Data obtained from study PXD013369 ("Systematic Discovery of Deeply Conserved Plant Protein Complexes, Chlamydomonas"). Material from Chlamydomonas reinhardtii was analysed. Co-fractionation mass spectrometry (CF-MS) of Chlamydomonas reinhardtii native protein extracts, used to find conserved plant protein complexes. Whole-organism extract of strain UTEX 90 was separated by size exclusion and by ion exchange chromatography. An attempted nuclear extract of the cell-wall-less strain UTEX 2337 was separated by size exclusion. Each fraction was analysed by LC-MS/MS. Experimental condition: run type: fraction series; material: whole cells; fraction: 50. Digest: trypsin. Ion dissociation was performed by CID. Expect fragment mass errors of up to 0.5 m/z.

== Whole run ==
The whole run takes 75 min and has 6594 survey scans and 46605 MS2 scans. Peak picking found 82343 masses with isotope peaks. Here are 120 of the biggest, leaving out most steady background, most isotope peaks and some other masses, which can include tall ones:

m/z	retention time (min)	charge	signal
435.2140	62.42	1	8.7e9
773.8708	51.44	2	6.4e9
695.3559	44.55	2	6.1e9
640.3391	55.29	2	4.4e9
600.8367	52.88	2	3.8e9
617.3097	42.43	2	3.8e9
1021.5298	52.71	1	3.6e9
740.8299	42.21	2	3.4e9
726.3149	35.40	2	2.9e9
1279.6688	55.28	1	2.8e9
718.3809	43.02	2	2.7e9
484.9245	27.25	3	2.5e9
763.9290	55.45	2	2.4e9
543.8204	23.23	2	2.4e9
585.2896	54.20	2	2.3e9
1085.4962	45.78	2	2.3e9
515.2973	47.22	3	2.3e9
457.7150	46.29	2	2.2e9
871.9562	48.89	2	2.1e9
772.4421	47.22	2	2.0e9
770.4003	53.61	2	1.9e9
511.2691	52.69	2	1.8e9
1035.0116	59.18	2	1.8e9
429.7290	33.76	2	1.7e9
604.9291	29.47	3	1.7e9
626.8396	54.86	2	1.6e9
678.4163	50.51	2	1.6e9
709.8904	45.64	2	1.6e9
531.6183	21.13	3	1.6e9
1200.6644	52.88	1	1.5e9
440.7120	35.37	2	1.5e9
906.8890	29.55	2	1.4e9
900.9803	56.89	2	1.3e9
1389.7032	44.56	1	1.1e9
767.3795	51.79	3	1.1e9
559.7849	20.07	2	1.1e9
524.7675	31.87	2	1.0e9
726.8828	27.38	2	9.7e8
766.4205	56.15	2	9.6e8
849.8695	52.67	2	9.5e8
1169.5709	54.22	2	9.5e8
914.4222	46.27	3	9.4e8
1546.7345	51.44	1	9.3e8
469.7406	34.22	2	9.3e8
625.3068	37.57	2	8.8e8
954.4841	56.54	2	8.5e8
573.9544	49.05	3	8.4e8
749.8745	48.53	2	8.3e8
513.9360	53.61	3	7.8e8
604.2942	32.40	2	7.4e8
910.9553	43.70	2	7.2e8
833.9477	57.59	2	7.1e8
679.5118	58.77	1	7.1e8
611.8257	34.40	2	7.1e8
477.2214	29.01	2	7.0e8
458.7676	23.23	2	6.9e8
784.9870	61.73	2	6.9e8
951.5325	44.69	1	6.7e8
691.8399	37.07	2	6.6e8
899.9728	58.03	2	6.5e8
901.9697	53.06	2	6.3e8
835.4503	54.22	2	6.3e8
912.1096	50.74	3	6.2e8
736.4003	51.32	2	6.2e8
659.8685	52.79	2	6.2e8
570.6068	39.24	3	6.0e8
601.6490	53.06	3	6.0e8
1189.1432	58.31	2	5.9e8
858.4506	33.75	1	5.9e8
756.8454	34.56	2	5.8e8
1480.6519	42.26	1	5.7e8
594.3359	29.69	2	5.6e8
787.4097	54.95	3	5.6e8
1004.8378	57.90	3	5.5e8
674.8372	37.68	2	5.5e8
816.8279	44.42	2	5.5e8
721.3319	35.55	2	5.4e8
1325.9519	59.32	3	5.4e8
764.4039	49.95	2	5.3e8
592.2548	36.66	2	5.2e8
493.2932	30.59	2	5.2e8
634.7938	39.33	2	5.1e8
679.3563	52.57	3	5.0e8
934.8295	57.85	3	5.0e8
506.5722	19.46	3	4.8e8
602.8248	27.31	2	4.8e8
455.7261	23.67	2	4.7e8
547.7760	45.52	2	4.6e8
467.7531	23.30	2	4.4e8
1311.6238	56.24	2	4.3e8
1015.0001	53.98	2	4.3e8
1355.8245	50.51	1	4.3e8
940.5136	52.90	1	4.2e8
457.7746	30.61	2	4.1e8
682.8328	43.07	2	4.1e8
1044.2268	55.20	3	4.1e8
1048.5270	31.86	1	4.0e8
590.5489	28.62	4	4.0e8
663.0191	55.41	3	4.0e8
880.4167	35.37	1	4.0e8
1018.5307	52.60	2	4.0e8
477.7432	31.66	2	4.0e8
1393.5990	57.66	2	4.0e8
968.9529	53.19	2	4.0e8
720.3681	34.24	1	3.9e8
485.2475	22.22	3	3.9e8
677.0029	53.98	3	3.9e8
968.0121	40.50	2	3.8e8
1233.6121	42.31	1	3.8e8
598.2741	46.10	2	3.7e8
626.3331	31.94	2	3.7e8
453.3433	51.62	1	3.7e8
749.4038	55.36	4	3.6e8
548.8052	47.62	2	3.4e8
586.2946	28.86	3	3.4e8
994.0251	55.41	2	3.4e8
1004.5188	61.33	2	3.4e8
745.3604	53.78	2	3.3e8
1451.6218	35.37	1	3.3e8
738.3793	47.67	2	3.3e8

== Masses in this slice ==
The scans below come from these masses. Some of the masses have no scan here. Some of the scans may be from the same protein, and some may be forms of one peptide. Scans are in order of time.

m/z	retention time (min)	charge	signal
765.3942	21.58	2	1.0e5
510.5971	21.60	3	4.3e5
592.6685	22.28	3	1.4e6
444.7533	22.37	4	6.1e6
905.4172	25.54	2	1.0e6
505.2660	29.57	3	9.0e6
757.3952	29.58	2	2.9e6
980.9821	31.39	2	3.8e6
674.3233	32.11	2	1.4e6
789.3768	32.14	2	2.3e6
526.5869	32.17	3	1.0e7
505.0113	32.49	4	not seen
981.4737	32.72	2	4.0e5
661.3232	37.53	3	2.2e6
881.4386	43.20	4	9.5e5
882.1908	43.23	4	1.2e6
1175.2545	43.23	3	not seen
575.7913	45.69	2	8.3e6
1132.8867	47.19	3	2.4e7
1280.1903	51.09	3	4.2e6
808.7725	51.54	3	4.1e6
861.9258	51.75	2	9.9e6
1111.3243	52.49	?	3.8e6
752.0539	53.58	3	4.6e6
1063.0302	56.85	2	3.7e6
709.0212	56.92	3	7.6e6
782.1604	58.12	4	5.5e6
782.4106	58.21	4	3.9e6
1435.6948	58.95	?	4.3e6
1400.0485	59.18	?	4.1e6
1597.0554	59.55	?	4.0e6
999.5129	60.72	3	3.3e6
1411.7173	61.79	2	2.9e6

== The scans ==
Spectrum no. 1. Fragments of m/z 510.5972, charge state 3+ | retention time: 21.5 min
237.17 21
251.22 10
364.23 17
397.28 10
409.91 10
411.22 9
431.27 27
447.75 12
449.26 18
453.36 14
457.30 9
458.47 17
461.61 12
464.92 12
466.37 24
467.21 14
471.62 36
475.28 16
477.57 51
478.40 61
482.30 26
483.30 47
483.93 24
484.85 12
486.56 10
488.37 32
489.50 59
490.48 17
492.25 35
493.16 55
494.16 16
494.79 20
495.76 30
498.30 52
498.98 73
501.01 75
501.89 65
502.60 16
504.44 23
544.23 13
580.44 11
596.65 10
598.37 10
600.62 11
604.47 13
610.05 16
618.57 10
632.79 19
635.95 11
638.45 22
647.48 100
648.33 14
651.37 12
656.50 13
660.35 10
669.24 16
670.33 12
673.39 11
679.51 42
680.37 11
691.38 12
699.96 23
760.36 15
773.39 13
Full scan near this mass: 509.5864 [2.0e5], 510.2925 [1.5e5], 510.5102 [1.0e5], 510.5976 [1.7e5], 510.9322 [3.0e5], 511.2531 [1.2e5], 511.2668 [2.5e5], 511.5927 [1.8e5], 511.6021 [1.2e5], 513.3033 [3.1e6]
Call: VHTFIATSEIHM[Oxidation]K, very high
Assignments: 647.48 [y11^2], 431.27 [y3 or y7^2], 237.17 [b2], 669.24 [b6], 760.36 [y6], 544.23 [y4], 673.39 [y5], 598.37 [b5]

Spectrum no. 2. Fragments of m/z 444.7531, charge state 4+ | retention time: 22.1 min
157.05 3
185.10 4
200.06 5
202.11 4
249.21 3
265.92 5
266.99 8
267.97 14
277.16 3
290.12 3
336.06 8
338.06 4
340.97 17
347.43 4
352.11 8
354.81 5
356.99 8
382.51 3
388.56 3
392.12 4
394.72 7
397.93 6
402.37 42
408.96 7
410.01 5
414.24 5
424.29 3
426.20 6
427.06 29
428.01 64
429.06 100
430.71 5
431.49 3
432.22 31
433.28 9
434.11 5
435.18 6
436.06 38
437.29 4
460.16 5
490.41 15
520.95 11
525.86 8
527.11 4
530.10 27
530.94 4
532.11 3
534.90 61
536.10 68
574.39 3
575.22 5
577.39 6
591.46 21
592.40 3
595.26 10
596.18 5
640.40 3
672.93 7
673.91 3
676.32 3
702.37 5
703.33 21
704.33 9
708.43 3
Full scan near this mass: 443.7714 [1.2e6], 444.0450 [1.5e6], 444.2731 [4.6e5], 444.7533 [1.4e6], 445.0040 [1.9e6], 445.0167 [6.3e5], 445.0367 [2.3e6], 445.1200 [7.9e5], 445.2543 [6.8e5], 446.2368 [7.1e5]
Call: GLHTGIRPVHIYPTSK, very high
Assignments: 536.10 [y14^3], 534.90 [b10^2], 432.22 [y4], 591.46 [b11^2], 490.41 [y13^3], 595.26 [y5], 433.28 [y4+i], 596.18 [y5+i], 708.43 [y6]

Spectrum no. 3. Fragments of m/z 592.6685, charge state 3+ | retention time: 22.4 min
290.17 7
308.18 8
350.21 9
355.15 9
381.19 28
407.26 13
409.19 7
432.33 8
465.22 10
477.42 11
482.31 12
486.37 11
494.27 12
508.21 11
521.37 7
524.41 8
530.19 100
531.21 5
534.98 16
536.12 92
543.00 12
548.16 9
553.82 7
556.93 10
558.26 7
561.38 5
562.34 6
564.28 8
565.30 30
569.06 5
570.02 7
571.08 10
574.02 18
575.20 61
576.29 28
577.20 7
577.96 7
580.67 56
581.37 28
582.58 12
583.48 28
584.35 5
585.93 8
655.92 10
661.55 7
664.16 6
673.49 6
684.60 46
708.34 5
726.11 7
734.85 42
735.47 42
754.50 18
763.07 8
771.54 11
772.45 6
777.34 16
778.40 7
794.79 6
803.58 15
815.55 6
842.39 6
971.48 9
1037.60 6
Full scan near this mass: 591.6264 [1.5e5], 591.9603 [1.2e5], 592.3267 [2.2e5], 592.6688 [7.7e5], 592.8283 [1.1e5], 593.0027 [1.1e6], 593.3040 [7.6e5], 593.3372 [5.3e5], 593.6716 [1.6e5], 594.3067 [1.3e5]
The same neutral mass as scan 2, at another charge and at about the same time. Recurring here: scan 2's b10^2, y4, y6 and y14^3.
Call: GLHTGIRPVHIYPTSK, very high
Assignments: 536.12 [y14^3], 684.60 [y12^2], 734.85 [y13^2], 735.47 [b7], 381.19 [a4], 574.02 [y15^3], 534.98 [b10^2], 803.58 [y14^2], 655.92 [y11^2], 763.07 [b14-H2O^2], 432.33 [y4], 308.18 [b3], 521.37 [y9^2], 409.19 [b4], 561.38 [b6-H2O], 708.34 [y6]

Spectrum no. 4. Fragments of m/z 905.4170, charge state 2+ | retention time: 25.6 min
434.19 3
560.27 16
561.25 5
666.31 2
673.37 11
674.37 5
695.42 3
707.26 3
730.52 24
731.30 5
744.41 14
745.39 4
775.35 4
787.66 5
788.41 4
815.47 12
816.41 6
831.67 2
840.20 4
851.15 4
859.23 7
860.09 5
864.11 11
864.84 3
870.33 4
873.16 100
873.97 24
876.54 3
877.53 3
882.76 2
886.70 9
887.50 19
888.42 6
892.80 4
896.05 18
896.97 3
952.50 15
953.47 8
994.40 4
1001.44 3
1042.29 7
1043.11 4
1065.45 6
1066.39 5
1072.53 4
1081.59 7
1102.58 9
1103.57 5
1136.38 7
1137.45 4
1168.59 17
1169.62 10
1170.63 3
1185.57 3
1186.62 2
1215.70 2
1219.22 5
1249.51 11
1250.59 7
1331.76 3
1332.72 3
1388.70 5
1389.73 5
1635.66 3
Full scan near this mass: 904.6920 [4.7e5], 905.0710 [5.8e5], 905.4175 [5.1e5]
Call: M[Oxidation]SDAGYSEHAALGTVQR picked at isotope +1, very high
Assignments: 730.52 [y14^2], 896.05 [precursor-H2O^2], 1168.59 [y11], 560.27 [y5], 952.50 [y9], 744.41 [y7], 815.47 [y8], 673.37 [y6], 1249.51 [b12], 1169.62 [y11+i], 953.47 [y9+i], 1136.38 [b11], 1250.59 [b12+i], 1081.59 [y10], 816.41 [y8+i], 1065.45 [b10], 561.25 [y5+i], 1388.70 [y13], 1389.73 [y13+i], 1066.39 [b10+i], 674.37 [y6+i], 1137.45 [b11+i], 745.39 [y7+i], 994.40 [b9], 1331.76 [y12], 1332.72 [y12+i], 666.31 [y12^2]

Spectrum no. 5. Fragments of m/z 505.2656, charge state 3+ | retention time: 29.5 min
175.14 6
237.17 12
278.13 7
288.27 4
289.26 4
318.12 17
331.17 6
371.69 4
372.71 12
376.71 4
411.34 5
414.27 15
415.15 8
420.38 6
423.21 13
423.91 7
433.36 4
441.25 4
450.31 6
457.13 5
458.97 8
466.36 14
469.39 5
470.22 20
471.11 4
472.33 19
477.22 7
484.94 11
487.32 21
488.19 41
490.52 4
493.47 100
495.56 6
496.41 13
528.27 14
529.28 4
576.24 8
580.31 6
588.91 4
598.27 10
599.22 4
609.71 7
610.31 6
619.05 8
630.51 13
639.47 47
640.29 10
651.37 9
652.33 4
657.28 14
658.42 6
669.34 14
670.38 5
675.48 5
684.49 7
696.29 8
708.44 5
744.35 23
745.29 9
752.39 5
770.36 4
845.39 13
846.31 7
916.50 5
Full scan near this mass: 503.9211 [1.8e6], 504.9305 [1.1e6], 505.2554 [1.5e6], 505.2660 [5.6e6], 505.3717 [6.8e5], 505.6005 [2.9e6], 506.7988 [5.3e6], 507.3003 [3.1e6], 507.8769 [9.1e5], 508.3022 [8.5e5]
Relative to scan 1, the neutral mass is about 15.99 Da lighter. Shared peaks include that scan's b2, b5 and b6. Shifted by that mass, divided by the ion's charge: scan 1's y4 to 528.27, y5 to 657.28, y6 to 744.35, y11^2 to 639.47.
Call: VHTFIATSEIHMK, very high
Assignments: 493.47 [b9^2], 639.47 [y11^2], 744.35 [y6], 472.33 [y12^3], 414.27 [y7-H2O^2], 669.34 [b6], 528.27 [y4], 657.28 [y5], 630.51 [y11-H2O^2], 845.39 [y7], 423.21 [y7^2], 372.71 [y6^2], 237.17 [b2], 484.94 [b9-H2O^2], 598.27 [b5], 745.29 [y6+i], 651.37 [b6-H2O], 619.05 [b11^2], 458.97 [y8^2], 684.49 [b12^2], 278.13 [y2], 846.31 [y7+i], 658.42 [y5+i], 670.38 [b6+i], 752.39 [b7-H2O], 916.50 [y8], 588.91 [y10^2], 652.33 [b6-H2O+i], 599.22 [b5+i], 529.28 [y4+i], 770.36 [b7]

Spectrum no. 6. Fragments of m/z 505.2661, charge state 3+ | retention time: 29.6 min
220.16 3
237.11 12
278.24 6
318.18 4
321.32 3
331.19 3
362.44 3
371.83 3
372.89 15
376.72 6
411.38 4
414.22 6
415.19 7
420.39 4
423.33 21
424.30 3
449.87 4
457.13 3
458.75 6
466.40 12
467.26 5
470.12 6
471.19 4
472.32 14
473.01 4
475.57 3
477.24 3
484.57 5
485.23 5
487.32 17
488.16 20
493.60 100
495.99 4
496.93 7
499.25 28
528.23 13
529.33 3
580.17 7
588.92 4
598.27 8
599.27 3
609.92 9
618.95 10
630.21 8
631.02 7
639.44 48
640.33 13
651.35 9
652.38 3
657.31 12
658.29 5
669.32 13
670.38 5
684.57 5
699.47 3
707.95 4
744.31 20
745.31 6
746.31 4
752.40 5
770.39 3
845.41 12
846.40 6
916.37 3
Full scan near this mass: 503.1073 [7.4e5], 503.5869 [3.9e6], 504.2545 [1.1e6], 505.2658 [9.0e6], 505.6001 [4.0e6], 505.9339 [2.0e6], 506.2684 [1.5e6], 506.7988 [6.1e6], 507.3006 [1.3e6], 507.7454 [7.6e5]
Same precursor as scan 5 and at about the same time. Shared peaks include scan 5's y6^2, y7, y7^2, y8, y8^2, y10^2, y11^2 and y12^3.
Call: VHTFIATSEIHMK, very high
Assignments: 493.60 [b9^2], 639.44 [y11^2], 499.25 [precursor-H2O^3], 423.33 [y7^2], 744.31 [y6], 372.89 [y6^2], 472.32 [y12^3], 528.23 [y4], 669.32 [b6], 657.31 [y5], 237.11 [b2], 845.41 [y7], 618.95 [b11^2], 609.92 [b11-H2O^2], 651.35 [b6-H2O], 598.27 [b5], 415.19 [y3], 846.40 [y7+i], 745.31 [y6+i], 458.75 [y8^2], 278.24 [y2], 670.38 [b6+i], 485.23 [b4], 752.40 [b7-H2O], 658.29 [y5+i], 588.92 [y10^2], 707.95 [y12^2], 599.27 [b5+i], 916.37 [y8], 770.39 [b7], 652.38 [b6-H2O+i], 529.33 [y4+i]

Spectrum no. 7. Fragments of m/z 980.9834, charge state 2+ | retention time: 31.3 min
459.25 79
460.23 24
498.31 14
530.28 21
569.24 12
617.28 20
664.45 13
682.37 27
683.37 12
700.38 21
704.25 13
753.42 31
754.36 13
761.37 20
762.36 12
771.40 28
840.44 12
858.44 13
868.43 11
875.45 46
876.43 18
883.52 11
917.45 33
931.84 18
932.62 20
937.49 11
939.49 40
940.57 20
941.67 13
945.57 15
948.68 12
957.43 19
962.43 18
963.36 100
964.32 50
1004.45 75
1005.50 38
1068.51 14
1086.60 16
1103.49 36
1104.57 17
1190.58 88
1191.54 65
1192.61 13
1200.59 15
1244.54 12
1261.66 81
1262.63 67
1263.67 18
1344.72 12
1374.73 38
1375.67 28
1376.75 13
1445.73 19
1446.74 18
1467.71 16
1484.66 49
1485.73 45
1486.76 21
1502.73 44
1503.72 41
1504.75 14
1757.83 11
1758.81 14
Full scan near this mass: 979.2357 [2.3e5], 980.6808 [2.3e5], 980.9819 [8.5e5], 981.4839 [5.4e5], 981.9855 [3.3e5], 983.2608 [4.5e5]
Call: ATASGGAALASVENGSSAPSAGK, very high
Assignments: 1190.58 [y13], 1261.66 [y14], 459.25 [y5], 1004.45 [y11], 1262.63 [y14+i], 1191.54 [y13+i], 1484.66 [b18-H2O], 875.45 [y10], 1485.73 [b18-H2O+i], 1502.73 [b18], 1503.72 [b18+i], 939.49 [b12-H2O], 1005.50 [y11+i], 1374.73 [y15], 1103.49 [y12], 753.42 [b10-H2O], 1375.67 [y15+i], 771.40 [b10], 682.37 [b9-H2O], 460.23 [y5+i], 530.28 [y6], 700.38 [b9], 761.37 [y9], 617.28 [y7], 940.57 [b12-H2O+i], 957.43 [b12], 1445.73 [y16], 876.43 [y10+i], 1446.74 [y16+i], 1104.57 [y12+i], 1086.60 [b13], 945.57 [y22^2], 1200.59 [b14], 1758.81 [b21+i], 1068.51 [b13-H2O], 498.31 [b7-H2O], 754.36 [b10-H2O+i], 858.44 [b11], 704.25 [y8], 1344.72 [b16], 683.37 [b9-H2O+i], 762.36 [y9+i], 1244.54 [y14-NH3], 840.44 [b11-H2O], 569.24 [b8-H2O], 1757.83 [b21]

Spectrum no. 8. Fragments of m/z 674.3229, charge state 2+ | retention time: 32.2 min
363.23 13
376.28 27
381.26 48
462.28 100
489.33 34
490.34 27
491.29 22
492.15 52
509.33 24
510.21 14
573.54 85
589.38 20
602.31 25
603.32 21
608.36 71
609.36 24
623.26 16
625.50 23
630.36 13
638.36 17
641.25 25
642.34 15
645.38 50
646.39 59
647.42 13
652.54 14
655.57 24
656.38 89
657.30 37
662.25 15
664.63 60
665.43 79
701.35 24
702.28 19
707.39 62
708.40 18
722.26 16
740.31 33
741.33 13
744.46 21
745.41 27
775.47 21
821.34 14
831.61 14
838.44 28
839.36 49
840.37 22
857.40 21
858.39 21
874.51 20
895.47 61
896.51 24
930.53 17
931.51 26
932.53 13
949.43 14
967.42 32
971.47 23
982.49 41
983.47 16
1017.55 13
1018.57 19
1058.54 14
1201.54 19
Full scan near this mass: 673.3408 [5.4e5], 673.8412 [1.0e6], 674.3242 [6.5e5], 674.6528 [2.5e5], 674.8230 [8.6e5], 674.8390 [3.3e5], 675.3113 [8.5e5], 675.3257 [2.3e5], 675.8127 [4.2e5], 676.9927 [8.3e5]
Call: SDYSGMVVQPHK, very high
Assignments: 573.54 [y10^2], 665.43 [precursor-H2O^2], 608.36 [y5], 707.39 [y6], 895.47 [y8], 492.15 [b5-H2O], 839.36 [b8], 381.26 [y3], 982.49 [y9], 740.31 [b7], 967.42 [b9], 838.44 [y7], 641.25 [b6], 509.33 [y4], 609.36 [y5+i], 896.51 [y8+i], 840.37 [b8+i], 1201.54 [b11], 708.40 [y6+i], 722.26 [b7-H2O], 623.26 [b6-H2O], 983.47 [y9+i], 821.34 [b8-H2O], 510.21 [b5], 949.43 [b9-H2O], 363.23 [y3-H2O], 741.33 [b7+i]

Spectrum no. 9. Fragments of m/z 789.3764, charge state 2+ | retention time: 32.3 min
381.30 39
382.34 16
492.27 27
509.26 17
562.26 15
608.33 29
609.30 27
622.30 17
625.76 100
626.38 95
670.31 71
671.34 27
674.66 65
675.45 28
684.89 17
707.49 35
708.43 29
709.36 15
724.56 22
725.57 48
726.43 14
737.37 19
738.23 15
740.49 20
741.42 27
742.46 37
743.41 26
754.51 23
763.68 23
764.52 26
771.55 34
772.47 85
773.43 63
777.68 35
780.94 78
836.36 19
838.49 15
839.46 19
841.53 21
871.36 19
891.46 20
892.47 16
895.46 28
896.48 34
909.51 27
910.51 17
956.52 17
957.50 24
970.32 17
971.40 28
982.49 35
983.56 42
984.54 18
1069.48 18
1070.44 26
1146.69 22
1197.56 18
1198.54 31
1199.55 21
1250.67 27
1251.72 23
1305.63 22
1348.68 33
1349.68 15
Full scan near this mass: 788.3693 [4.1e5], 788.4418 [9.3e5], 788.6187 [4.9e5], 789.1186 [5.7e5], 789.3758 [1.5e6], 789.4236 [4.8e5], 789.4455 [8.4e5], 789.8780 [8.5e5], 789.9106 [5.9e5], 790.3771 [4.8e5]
Against scan 8, this peptide measures about 230.11 Da heavier. The two peak together, so the shorter may have broken off the longer in the ion source. Shared peaks include scan 8's y3, y4, y5, y6, y7, y8 and y9. Shifted by that mass: that scan's b6 to 871.36 (b8 here), b7 to 970.32 (b9 here), b8 to 1069.48 (b10 here), b9 to 1197.56 (b11 here).
Call: MVSDYSGMVVQPHK, very high
Assignments: 674.66 [y12^2], 381.30 [y3], 982.49 [y9], 707.49 [y6], 608.33 [y5], 895.46 [y8], 871.36 [b8], 1069.48 [b10], 1197.56 [b11], 509.26 [y4], 970.32 [b9], 838.49 [y7]

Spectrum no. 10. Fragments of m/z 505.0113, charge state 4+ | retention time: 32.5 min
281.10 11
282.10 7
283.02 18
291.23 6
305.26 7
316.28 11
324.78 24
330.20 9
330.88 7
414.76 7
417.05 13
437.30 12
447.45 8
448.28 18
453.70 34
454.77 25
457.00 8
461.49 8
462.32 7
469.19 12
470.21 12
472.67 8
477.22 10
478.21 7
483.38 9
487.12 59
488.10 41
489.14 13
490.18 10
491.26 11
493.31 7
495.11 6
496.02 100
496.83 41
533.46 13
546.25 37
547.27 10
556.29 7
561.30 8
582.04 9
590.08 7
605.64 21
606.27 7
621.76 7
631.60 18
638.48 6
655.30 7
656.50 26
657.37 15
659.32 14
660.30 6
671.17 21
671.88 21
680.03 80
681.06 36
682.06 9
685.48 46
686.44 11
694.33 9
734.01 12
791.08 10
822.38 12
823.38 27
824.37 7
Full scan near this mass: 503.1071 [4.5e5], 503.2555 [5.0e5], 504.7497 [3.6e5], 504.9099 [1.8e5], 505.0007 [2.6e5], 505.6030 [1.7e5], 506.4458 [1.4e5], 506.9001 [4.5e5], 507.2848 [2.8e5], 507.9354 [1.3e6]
Call: RPEYIPNRIDDPNYVR, high
Assignments: 496.02 [y8^2], 680.03 [y11^2], 685.48 [b11^2], 546.25 [b4], 453.70 [y11^3], 324.78 [y5^2], 631.60 [y10^2], 659.32 [b5], 437.30 [y3], 734.01 [b12^2], 547.27 [b4+i], 791.08 [b13^2], 330.20 [b5^2], 660.30 [b5+i]

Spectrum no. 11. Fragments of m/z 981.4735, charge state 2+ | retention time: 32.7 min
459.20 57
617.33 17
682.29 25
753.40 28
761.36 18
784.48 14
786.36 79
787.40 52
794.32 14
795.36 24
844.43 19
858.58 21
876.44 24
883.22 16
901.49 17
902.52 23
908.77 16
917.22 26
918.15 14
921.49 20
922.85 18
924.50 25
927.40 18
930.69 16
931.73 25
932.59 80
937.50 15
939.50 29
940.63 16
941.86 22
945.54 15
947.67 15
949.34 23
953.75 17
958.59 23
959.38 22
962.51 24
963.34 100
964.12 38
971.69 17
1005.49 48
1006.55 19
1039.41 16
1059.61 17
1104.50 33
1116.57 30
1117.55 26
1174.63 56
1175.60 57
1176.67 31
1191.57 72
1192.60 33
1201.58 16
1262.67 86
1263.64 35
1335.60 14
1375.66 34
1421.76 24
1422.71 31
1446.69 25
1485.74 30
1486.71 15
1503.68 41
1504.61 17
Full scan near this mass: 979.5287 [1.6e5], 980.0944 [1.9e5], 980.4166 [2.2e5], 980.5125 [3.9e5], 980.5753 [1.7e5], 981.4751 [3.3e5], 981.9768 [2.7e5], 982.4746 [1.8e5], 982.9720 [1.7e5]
Against scan 7, the neutral mass is about 0.98 Da heavier. The peaks in common include that scan's y5, y7 and y9.
Call: ATASGGAALASVEN[Deamidated]GSSAPSAGK, very high
Assignments: 1262.67 [y14], 1191.57 [y13], 459.20 [y5], 1005.49 [y11], 1503.68 [b18], 1263.64 [y14+i], 1375.66 [y15], 1104.50 [y12], 1192.60 [y13+i], 1485.74 [b18-H2O], 939.50 [b12-H2O], 753.40 [b10-H2O], 1446.69 [y16], 682.29 [b9-H2O], 876.44 [y10], 1006.55 [y11+i], 761.36 [y9], 1504.61 [b18+i], 617.33 [y7], 1201.58 [b14], 940.63 [b12-H2O+i], 1486.71 [b18-H2O+i]

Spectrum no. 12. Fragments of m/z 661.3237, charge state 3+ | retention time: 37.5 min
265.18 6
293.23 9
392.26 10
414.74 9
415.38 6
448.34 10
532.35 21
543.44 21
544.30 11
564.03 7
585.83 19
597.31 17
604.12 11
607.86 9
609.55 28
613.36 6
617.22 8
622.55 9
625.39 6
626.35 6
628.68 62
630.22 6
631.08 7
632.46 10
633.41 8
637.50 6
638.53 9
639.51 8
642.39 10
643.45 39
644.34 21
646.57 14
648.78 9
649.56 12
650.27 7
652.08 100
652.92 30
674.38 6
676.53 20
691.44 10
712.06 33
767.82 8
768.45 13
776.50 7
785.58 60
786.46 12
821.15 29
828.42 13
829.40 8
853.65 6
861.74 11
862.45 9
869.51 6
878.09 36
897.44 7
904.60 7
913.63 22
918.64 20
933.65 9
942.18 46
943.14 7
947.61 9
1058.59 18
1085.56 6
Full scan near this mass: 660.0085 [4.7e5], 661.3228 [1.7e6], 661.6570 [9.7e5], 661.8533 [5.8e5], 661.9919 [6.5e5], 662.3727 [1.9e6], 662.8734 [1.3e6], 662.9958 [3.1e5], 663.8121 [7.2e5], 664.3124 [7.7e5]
Call: VGANAFAHESGIHQDGMLK, very high
Assignments: 628.68 [y18^3], 785.58 [y14^2], 942.18 [y18^2], 878.09 [y16^2], 712.06 [y13^2], 821.15 [y15^2], 609.55 [y17^3], 913.63 [y17^2], 543.44 [y10^2], 918.64 [b18^2], 676.53 [y12^2], 585.83 [y16^3], 646.57 [b13^2], 828.42 [y7], 768.45 [b8], 448.34 [y4], 691.44 [y6], 607.86 [y11^2], 414.74 [y7^2], 767.82 [b15^2], 829.40 [y7+i], 904.60 [y17-H2O^2], 897.44 [b9], 776.50 [y14-H2O^2], 637.50 [b13-H2O^2], 674.38 [y6-NH3], 613.36 [b7-H2O], 1085.56 [y10]

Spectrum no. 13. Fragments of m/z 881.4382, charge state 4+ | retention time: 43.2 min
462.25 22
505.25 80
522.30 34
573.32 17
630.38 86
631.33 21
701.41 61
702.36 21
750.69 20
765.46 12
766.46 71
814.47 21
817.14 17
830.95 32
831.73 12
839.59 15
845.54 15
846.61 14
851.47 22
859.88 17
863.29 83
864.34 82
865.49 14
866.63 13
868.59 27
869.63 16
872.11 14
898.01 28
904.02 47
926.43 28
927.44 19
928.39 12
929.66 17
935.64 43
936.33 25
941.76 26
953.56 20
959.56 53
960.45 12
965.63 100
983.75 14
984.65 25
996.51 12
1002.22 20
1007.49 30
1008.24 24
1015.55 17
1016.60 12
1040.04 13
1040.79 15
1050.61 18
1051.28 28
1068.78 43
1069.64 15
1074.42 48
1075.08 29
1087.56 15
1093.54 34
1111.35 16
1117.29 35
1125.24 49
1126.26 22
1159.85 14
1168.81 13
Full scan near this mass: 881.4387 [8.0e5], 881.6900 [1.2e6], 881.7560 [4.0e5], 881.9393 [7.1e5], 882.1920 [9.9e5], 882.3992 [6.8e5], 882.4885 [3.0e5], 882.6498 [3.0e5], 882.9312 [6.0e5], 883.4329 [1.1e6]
Call: KNTPGADNVIISTHC[Carbamidomethyl]QNDLGLSTANSLAGAQAGAR, very high
Assignments: 630.38 [y7], 701.41 [y8], 1125.24 [b21^2], 1074.42 [b32^3], 904.02 [b26^3], 1068.78 [b20^2], 1093.54 [b33^3], 814.47 [y9], 702.36 [y8+i], 631.33 [y7+i], 1015.55 [y11], 573.32 [y6], 983.75 [b18^2], 1168.81 [b22^2], 1040.04 [b19^2], 1016.60 [y11+i]

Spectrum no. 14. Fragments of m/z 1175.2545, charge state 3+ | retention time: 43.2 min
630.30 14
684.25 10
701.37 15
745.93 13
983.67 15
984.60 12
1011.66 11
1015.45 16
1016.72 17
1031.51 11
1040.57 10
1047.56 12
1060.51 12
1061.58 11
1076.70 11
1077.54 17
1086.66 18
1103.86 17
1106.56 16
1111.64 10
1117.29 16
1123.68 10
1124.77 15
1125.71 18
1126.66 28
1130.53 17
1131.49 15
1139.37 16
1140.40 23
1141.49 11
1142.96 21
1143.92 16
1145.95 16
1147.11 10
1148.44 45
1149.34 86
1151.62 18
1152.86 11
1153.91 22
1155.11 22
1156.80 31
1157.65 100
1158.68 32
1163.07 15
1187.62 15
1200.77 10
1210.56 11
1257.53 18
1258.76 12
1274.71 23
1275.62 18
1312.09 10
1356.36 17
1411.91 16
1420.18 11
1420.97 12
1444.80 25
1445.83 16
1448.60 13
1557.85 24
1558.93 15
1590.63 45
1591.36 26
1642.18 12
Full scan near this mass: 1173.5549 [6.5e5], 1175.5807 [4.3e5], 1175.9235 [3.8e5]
Call: KNTPGADNVIISTHC[Carbamidomethyl]QNDLGLSTANSLAGAQAGAR picked at isotope +1, moderate
Assignments: 1590.63 [y32^2], 1156.80 [y23^2], 1444.80 [y16], 1557.85 [y17], 1274.71 [y14], 1275.62 [y14+i], 1086.66 [y12], 1257.53 [y25^2 or y14-NH3], 1445.83 [y16+i], 1015.45 [y11], 1106.56 [y22^2 or b11-NH3], 983.67 [b18^2], 1558.93 [y17+i], 1187.62 [y13], 701.37 [y8], 630.30 [y7], 1420.18 [y28^2], 1123.68 [b11], 1200.77 [y24^2]

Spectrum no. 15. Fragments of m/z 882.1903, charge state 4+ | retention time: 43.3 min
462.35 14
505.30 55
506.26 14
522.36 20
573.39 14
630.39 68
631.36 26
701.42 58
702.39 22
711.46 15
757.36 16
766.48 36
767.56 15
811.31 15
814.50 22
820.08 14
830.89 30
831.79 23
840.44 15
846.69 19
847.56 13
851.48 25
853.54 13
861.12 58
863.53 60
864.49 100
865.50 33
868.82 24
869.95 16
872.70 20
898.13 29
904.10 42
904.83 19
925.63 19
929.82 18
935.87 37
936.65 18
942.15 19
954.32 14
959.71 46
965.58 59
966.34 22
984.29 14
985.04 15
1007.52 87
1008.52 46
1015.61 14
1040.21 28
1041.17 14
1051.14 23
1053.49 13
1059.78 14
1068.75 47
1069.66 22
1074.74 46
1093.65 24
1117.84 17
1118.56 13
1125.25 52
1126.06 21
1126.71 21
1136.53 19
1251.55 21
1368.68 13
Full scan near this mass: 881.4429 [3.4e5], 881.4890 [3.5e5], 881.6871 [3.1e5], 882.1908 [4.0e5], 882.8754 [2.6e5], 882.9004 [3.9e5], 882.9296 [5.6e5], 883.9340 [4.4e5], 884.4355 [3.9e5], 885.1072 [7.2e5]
Call: KNTPGADNVIISTHC[Carbamidomethyl]QNDLGLSTANSLAGAQAGAR picked at isotope +3, moderate / KN[Deamidated]TPGADNVIISTHC[Carbamidomethyl]QNDLGLSTANSLAGAQAGAR picked at isotope +2, very low
The extra dalton could be deamidation or an isotope peak.
Assignments for the leading candidate: 630.39 [y7], 965.58 [b28^3], 701.42 [y8], 1125.25 [b21^2], 1068.75 [b20^2], 904.10 [b26^3], 1040.21 [b19^2], 631.36 [y7+i], 814.50 [y9], 702.39 [y8+i], 573.39 [y6], 1015.61 [y11]

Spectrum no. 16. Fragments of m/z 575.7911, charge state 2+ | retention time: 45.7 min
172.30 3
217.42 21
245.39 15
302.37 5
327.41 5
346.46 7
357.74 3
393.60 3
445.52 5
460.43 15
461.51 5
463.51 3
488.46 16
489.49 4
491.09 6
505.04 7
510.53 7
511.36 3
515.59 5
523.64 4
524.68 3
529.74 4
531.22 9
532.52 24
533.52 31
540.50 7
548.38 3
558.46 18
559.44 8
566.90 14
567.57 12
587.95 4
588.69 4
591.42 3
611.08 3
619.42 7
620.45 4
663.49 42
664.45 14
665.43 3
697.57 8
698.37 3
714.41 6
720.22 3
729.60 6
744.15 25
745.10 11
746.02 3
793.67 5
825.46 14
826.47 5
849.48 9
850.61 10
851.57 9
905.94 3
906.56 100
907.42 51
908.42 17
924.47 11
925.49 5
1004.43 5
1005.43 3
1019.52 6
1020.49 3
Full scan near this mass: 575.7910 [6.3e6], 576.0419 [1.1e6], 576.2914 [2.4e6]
Call: MIGWMSVAQK, very high
Assignments: 906.56 [y8], 907.42 [y8+i], 663.49 [y6], 532.52 [y5], 217.42 [a2], 488.46 [b4], 245.39 [b2], 460.43 [a4], 664.45 [y6+i], 566.90 [precursor-H2O^2], 849.48 [y7], 510.53 [y9^2], 619.42 [b5], 346.46 [y3], 445.52 [y4], 302.37 [b3], 489.49 [b4+i], 591.42 [a5]

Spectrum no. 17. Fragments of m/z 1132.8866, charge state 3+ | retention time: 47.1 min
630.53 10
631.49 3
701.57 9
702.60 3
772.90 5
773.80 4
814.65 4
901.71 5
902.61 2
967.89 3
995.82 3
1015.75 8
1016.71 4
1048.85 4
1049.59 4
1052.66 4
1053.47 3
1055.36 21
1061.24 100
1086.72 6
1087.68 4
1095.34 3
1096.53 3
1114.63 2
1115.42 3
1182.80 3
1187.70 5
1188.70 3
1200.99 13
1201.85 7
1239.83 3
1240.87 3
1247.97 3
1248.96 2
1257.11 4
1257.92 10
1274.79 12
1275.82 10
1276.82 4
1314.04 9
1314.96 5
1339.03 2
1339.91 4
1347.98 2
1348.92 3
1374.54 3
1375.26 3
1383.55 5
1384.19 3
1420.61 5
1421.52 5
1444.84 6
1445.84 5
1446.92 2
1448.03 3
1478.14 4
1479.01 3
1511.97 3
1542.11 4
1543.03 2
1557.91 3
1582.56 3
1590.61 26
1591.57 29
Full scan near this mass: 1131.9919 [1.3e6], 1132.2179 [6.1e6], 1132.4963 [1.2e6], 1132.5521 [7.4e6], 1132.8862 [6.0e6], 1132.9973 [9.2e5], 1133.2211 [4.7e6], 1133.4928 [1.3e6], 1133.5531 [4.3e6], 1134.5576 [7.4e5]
Call: NTPGADNVIISTHC[Carbamidomethyl]QN[Deamidated]DLGLSTANSLAGAQAGAR picked at isotope +1, low / NTPGADNVIISTHC[Carbamidomethyl]Q[Deamidated]NDLGLSTANSLAGAQAGAR picked at isotope +1, very low / NTPGADNVIISTHC[Carbamidomethyl]QNDLGLSTAN[Deamidated]SLAGAQAGAR picked at isotope +1, very low / NTPGADNVIISTHC[Carbamidomethyl]QNDLGLSTANSLAGAQAGAR picked at isotope +2, very low
The extra dalton could be deamidation or an isotope peak.
Assignments for the leading candidate: 1061.24 [y32^3], 1200.99 [y24^2], 1274.79 [y14], 1275.82 [y14+i], 630.53 [y7], 1257.92 [y25^2], 1314.04 [y26^2], 701.57 [y8], 1015.75 [y11], 1444.84 [y16], 1086.72 [y12], 901.71 [y10], 1187.70 [y13], 1445.84 [y16+i], 1016.71 [y11+i], 814.65 [y9], 1087.68 [y12+i], 631.49 [y7+i], 1188.70 [y13+i], 995.82 [b10], 1448.03 [b29^2], 702.60 [y8+i], 1511.97 [b30^2], 1557.91 [y17], 902.61 [y10+i]

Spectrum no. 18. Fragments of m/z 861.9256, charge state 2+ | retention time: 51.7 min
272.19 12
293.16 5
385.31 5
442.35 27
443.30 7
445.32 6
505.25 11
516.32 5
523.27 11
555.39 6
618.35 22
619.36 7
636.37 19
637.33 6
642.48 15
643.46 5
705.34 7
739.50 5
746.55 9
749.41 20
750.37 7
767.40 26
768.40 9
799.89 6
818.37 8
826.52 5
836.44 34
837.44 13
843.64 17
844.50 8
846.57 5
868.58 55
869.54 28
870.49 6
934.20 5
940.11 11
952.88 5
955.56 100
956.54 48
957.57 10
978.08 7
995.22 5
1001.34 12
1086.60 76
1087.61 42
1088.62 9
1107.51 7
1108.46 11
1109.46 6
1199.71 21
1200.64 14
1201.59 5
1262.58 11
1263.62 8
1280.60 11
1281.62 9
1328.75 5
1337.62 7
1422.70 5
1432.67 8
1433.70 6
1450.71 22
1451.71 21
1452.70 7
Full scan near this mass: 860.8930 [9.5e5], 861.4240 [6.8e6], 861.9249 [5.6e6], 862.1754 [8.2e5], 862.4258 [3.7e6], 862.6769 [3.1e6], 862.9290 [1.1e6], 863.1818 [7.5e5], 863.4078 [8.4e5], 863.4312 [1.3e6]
Call: ETYEIMSPESIGLPR picked at isotope +1, very high
Assignments: 955.56 [y9], 1086.60 [y10], 868.58 [y8], 956.54 [y9+i], 1087.61 [y10+i], 836.44 [b7-H2O], 869.54 [y8+i], 442.35 [y4], 767.40 [b6], 1450.71 [b13], 618.35 [b5-H2O], 1451.71 [b13+i], 1199.71 [y11], 749.41 [b6-H2O], 636.37 [b5], 642.48 [y6], 1200.64 [y11+i], 837.44 [b7-H2O+i], 272.19 [y2], 505.25 [b4-H2O], 1280.60 [b11], 523.27 [b4], 1262.58 [b11-H2O], 768.40 [b6+i], 746.55 [y13^2], 1281.62 [b11+i], 1263.62 [b11-H2O+i], 1432.67 [b13-H2O], 443.30 [y4+i], 1337.62 [b12], 555.39 [y5], 637.33 [b5+i], 1433.70 [b13-H2O+i], 1328.75 [y12], 643.46 [y6+i], 385.31 [y3], 826.52 [a7], 739.50 [a6], 1422.70 [a13]

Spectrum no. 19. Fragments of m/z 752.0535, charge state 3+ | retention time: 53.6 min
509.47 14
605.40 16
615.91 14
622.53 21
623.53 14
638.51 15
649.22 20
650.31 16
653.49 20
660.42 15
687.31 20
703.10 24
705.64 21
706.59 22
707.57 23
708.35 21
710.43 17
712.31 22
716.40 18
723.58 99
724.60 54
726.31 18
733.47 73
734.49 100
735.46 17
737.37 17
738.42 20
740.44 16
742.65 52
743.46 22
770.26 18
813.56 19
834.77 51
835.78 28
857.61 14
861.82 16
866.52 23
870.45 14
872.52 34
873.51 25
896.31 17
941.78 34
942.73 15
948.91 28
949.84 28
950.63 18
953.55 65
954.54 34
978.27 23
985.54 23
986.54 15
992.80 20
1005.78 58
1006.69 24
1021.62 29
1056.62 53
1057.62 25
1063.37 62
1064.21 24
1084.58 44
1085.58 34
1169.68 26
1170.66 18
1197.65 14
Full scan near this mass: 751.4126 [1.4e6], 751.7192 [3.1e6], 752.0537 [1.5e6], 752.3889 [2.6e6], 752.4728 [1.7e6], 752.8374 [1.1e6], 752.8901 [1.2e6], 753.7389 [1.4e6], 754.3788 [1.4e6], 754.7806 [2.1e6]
Call: KGITDEDILALMSDELHQPK picked at isotope +1, very high
Assignments: 734.49 [y6-NH3], 953.55 [y8], 1063.37 [y19^2], 1005.78 [b18^2], 1056.62 [b10], 1084.58 [y9], 941.78 [b17^2], 872.52 [b8], 954.54 [y8+i], 1085.58 [y9+i], 1169.68 [b11], 1057.62 [b10+i], 978.27 [y17^2], 866.52 [y7], 985.54 [b9], 1170.66 [b11+i], 735.46 [y6-NH3+i], 605.40 [y5-NH3], 986.54 [b9+i], 509.47 [y4], 1197.65 [y10]

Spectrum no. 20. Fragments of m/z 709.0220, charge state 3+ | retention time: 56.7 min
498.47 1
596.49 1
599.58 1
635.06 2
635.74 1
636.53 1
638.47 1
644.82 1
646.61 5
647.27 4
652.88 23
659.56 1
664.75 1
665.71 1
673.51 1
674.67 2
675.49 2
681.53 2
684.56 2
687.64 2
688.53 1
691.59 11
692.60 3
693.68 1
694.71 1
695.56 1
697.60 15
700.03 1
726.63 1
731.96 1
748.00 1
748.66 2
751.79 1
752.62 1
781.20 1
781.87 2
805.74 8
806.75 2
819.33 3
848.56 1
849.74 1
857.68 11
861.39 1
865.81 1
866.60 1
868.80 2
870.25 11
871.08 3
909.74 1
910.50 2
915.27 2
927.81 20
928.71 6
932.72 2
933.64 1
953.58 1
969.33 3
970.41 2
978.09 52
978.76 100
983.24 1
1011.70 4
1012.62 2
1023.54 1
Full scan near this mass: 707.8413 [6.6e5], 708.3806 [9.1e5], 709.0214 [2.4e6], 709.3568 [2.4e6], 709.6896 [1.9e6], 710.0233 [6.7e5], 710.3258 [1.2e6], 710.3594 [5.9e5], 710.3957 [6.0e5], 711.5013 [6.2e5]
Call: GITDEDILALMSDELHQPK, very high
Assignments: 978.09 [y17^2], 927.81 [y16^2], 870.25 [y15^2], 857.68 [b8], 691.59 [y12^2], 805.74 [y14^2], 910.50 [b9-H2O]

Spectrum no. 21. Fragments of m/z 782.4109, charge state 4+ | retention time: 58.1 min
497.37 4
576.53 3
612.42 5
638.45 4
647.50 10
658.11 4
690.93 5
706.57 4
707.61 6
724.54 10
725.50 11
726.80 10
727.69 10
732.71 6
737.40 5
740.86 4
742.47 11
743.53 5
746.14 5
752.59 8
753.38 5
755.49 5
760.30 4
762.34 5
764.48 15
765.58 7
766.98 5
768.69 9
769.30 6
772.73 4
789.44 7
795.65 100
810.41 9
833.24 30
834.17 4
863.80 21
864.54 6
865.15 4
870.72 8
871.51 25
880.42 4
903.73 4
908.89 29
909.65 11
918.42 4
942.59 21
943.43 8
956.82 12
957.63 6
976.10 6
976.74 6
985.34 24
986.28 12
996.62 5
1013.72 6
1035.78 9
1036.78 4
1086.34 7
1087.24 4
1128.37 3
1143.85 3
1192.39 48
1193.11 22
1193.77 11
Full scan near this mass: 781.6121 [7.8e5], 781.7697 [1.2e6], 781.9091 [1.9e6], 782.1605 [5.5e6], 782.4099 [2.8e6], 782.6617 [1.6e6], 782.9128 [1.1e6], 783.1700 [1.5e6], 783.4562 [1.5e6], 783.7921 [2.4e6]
Call: AGATTLNIPDTTGWC[Carbamidomethyl]LPHEFGELIAAIKK picked at isotope +2, high
Assignments: 1192.39 [y21^2], 833.24 [y22^3], 985.34 [y17^2], 942.59 [y9], 863.80 [y15^2], 956.82 [y16^2], 742.47 [b8], 725.50 [b8-NH3], 724.54 [y19^3 or b8-H2O], 1035.78 [y18^2], 943.43 [y9+i], 743.53 [b8+i]

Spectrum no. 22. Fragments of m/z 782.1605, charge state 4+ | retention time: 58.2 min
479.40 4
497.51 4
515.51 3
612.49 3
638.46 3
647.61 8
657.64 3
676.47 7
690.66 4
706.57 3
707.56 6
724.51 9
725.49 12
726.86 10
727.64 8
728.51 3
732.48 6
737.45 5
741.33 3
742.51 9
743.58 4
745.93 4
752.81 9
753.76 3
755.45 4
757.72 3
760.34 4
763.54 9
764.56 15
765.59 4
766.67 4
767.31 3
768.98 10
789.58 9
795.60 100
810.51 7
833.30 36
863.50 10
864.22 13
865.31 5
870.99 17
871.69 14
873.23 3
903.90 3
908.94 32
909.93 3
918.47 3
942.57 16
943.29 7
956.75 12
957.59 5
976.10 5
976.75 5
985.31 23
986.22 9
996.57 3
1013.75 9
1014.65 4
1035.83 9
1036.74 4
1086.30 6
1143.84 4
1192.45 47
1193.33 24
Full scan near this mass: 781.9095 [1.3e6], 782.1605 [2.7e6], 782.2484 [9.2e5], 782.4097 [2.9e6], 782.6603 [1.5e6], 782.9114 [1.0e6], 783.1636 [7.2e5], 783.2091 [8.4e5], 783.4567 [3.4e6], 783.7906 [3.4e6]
Call: AGATTLNIPDTTGWC[Carbamidomethyl]LPHEFGELIAAIKK picked at isotope +1, high
Assignments: 1192.45 [y21^2], 908.94 [y24^3], 985.31 [y17^2], 870.99 [y23^3], 942.57 [y9], 956.75 [y16^2], 725.49 [b8-NH3], 726.86 [y13^2], 863.50 [y15^2], 724.51 [y19^3 or b8-H2O], 742.51 [b8], 1035.83 [y18^2], 1086.30 [y19^2], 743.58 [b8+i]

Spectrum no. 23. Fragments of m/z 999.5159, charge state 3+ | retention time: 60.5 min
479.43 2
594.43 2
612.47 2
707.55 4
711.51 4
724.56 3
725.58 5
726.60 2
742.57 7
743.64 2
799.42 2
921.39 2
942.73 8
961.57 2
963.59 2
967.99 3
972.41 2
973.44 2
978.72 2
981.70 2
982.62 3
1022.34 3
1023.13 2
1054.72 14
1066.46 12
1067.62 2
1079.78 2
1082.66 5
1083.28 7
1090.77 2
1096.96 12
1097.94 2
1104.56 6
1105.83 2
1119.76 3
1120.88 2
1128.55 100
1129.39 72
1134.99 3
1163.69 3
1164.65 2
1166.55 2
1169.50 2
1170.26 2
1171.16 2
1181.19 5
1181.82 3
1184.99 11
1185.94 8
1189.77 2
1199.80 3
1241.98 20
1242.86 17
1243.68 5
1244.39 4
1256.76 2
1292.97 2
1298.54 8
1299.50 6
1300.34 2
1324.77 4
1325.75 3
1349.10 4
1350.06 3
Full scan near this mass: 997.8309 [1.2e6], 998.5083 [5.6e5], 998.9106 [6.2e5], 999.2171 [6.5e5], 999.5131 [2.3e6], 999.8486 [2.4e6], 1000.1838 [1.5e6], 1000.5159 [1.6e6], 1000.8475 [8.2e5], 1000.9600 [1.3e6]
Call: AGATTLNIPDTTGWC[Carbamidomethyl]LPHEFGELIAAIK, high
Assignments: 1128.55 [y20^2], 1241.98 [y22^2 or b23^2], 1184.99 [b22^2 or y21^2], 742.57 [b8], 1324.77 [y12], 1325.75 [y12+i], 799.42 [y14^2], 743.64 [b8+i], 1090.77 [y10]

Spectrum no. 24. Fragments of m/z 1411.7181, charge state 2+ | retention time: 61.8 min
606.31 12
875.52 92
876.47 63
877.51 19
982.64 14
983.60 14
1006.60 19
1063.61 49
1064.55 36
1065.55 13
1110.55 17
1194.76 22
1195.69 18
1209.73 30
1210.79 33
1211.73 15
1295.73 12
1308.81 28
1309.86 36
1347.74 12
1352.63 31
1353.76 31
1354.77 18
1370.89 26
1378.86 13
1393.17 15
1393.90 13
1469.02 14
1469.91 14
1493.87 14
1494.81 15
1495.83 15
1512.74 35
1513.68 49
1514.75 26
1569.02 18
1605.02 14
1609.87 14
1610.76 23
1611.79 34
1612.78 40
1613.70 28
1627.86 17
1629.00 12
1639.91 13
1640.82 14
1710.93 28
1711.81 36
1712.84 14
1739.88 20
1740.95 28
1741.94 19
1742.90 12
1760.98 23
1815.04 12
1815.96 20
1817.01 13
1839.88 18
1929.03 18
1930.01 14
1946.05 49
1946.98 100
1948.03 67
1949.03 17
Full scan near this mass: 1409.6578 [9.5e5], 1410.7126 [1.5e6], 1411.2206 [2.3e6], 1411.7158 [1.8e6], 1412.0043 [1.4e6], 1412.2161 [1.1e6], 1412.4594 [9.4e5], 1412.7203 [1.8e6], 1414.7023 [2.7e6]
Call: VIWELLDLQVVC[Carbamidomethyl]GTMGMPTATVQMK picked at isotope +2, moderate / VIWELLDLQ[Deamidated]VVC[Carbamidomethyl]GTMGMPTATVQMK picked at isotope +1, very low
The extra dalton could be deamidation or an isotope peak.
Assignments for the leading candidate: 875.52 [y8], 876.47 [y8+i], 1946.05 [b17], 1063.61 [y10], 1612.78 [y15+i], 1711.81 [y16+i], 1064.55 [y10+i], 1512.74 [y14], 1611.79 [y15], 1353.76 [y13+i], 1352.63 [y13], 1209.73 [b10], 1308.81 [b11], 1710.93 [y16], 1740.95 [b15-NH3], 1194.76 [y11], 1739.88 [b15-H2O], 1741.94 [b15-NH3+i], 1006.60 [y9], 1195.69 [y11+i], 1929.03 [b17-NH3], 1110.55 [b9], 1609.87 [b14-NH3], 1930.01 [b17-NH3+i], 982.64 [b8], 1815.04 [b16], 1295.73 [y12], 606.31 [y5]

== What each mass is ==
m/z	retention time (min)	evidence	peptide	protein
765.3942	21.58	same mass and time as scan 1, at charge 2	VHTFIATSEIHM[Oxidation]K	2-isopropylmalate synthase (A0A2K3DMI3)
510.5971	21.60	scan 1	VHTFIATSEIHM[Oxidation]K	2-isopropylmalate synthase (A0A2K3DMI3)
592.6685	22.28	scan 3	GLHTGIRPVHIYPTSK	2-isopropylmalate synthase (A0A2K3DMI3)
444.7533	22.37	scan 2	GLHTGIRPVHIYPTSK	2-isopropylmalate synthase (A0A2K3DMI3)
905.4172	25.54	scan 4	M[Oxidation]SDAGYSEHAALGTVQR picked at isotope +1	2-isopropylmalate synthase (A0A2K3DMI3)
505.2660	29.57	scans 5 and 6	VHTFIATSEIHMK	2-isopropylmalate synthase (A0A2K3DMI3)
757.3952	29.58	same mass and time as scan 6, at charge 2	VHTFIATSEIHMK	2-isopropylmalate synthase (A0A2K3DMI3)
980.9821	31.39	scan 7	ATASGGAALASVENGSSAPSAGK	2-isopropylmalate synthase (A0A2K3DMI3)
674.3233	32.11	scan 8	SDYSGMVVQPHK	2-isopropylmalate synthase (A0A2K3DMI3)
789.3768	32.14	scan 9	MVSDYSGMVVQPHK	2-isopropylmalate synthase (A0A2K3DMI3)
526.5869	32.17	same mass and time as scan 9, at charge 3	MVSDYSGMVVQPHK	2-isopropylmalate synthase (A0A2K3DMI3)
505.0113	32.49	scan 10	RPEYIPNRIDDPNYVR	2-isopropylmalate synthase (A0A2K3DMI3)
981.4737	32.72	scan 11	ATASGGAALASVEN[Deamidated]GSSAPSAGK	2-isopropylmalate synthase (A0A2K3DMI3)
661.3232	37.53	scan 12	VGANAFAHESGIHQDGMLK	2-isopropylmalate synthase (A0A2K3DMI3)
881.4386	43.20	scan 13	KNTPGADNVIISTHC[Carbamidomethyl]QNDLGLSTANSLAGAQAGAR	2-isopropylmalate synthase (A0A2K3DMI3)
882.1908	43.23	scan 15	KNTPGADNVIISTHC[Carbamidomethyl]QNDLGLSTANSLAGAQAGAR picked at isotope +3 (uncertain)	2-isopropylmalate synthase (A0A2K3DMI3), if the peptide is right
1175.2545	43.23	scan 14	KNTPGADNVIISTHC[Carbamidomethyl]QNDLGLSTANSLAGAQAGAR picked at isotope +1 (uncertain)	2-isopropylmalate synthase (A0A2K3DMI3), if the peptide is right
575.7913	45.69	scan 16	MIGWMSVAQK	2-isopropylmalate synthase (A0A2K3DMI3)
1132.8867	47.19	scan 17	NTPGADNVIISTHC[Carbamidomethyl]QN[Deamidated]DLGLSTANSLAGAQAGAR picked at isotope +1 (uncertain)	2-isopropylmalate synthase (A0A2K3DMI3), if the peptide is right
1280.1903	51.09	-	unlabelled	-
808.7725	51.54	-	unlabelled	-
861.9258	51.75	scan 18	ETYEIMSPESIGLPR picked at isotope +1	2-isopropylmalate synthase (A0A2K3DMI3)
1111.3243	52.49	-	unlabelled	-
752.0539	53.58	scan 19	KGITDEDILALMSDELHQPK picked at isotope +1	2-isopropylmalate synthase (A0A2K3DMI3)
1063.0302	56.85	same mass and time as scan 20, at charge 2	GITDEDILALMSDELHQPK	2-isopropylmalate synthase (A0A2K3DMI3)
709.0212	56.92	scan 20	GITDEDILALMSDELHQPK	2-isopropylmalate synthase (A0A2K3DMI3)
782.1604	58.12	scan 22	AGATTLNIPDTTGWC[Carbamidomethyl]LPHEFGELIAAIKK picked at isotope +1	2-isopropylmalate synthase (A0A2K3DMI3)
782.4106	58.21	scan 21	AGATTLNIPDTTGWC[Carbamidomethyl]LPHEFGELIAAIKK picked at isotope +2	2-isopropylmalate synthase (A0A2K3DMI3)
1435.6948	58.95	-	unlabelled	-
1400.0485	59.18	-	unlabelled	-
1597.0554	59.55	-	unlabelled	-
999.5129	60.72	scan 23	AGATTLNIPDTTGWC[Carbamidomethyl]LPHEFGELIAAIK	2-isopropylmalate synthase (A0A2K3DMI3)
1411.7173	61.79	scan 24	VIWELLDLQVVC[Carbamidomethyl]GTMGMPTATVQMK picked at isotope +2 (uncertain)	2-isopropylmalate synthase (A0A2K3DMI3)

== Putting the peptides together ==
- Scans 1, 2, 3, 4, 5, 6, 7, 8, 9, 10, 11, 12, 13, 16, 18, 19, 20, 21, 22, 23 and 24: 16 peptides of 2-isopropylmalate synthase (CHLRE_06g258733v5, A0A2K3DMI3). These scans cover residues 42-54, 108-170, 205-234, 237-255, 258-272, 412-427, 492-536, 598-614, 640-649 and 657-679 of its 686 residues. Scans 14, 15 and 17 may belong here too.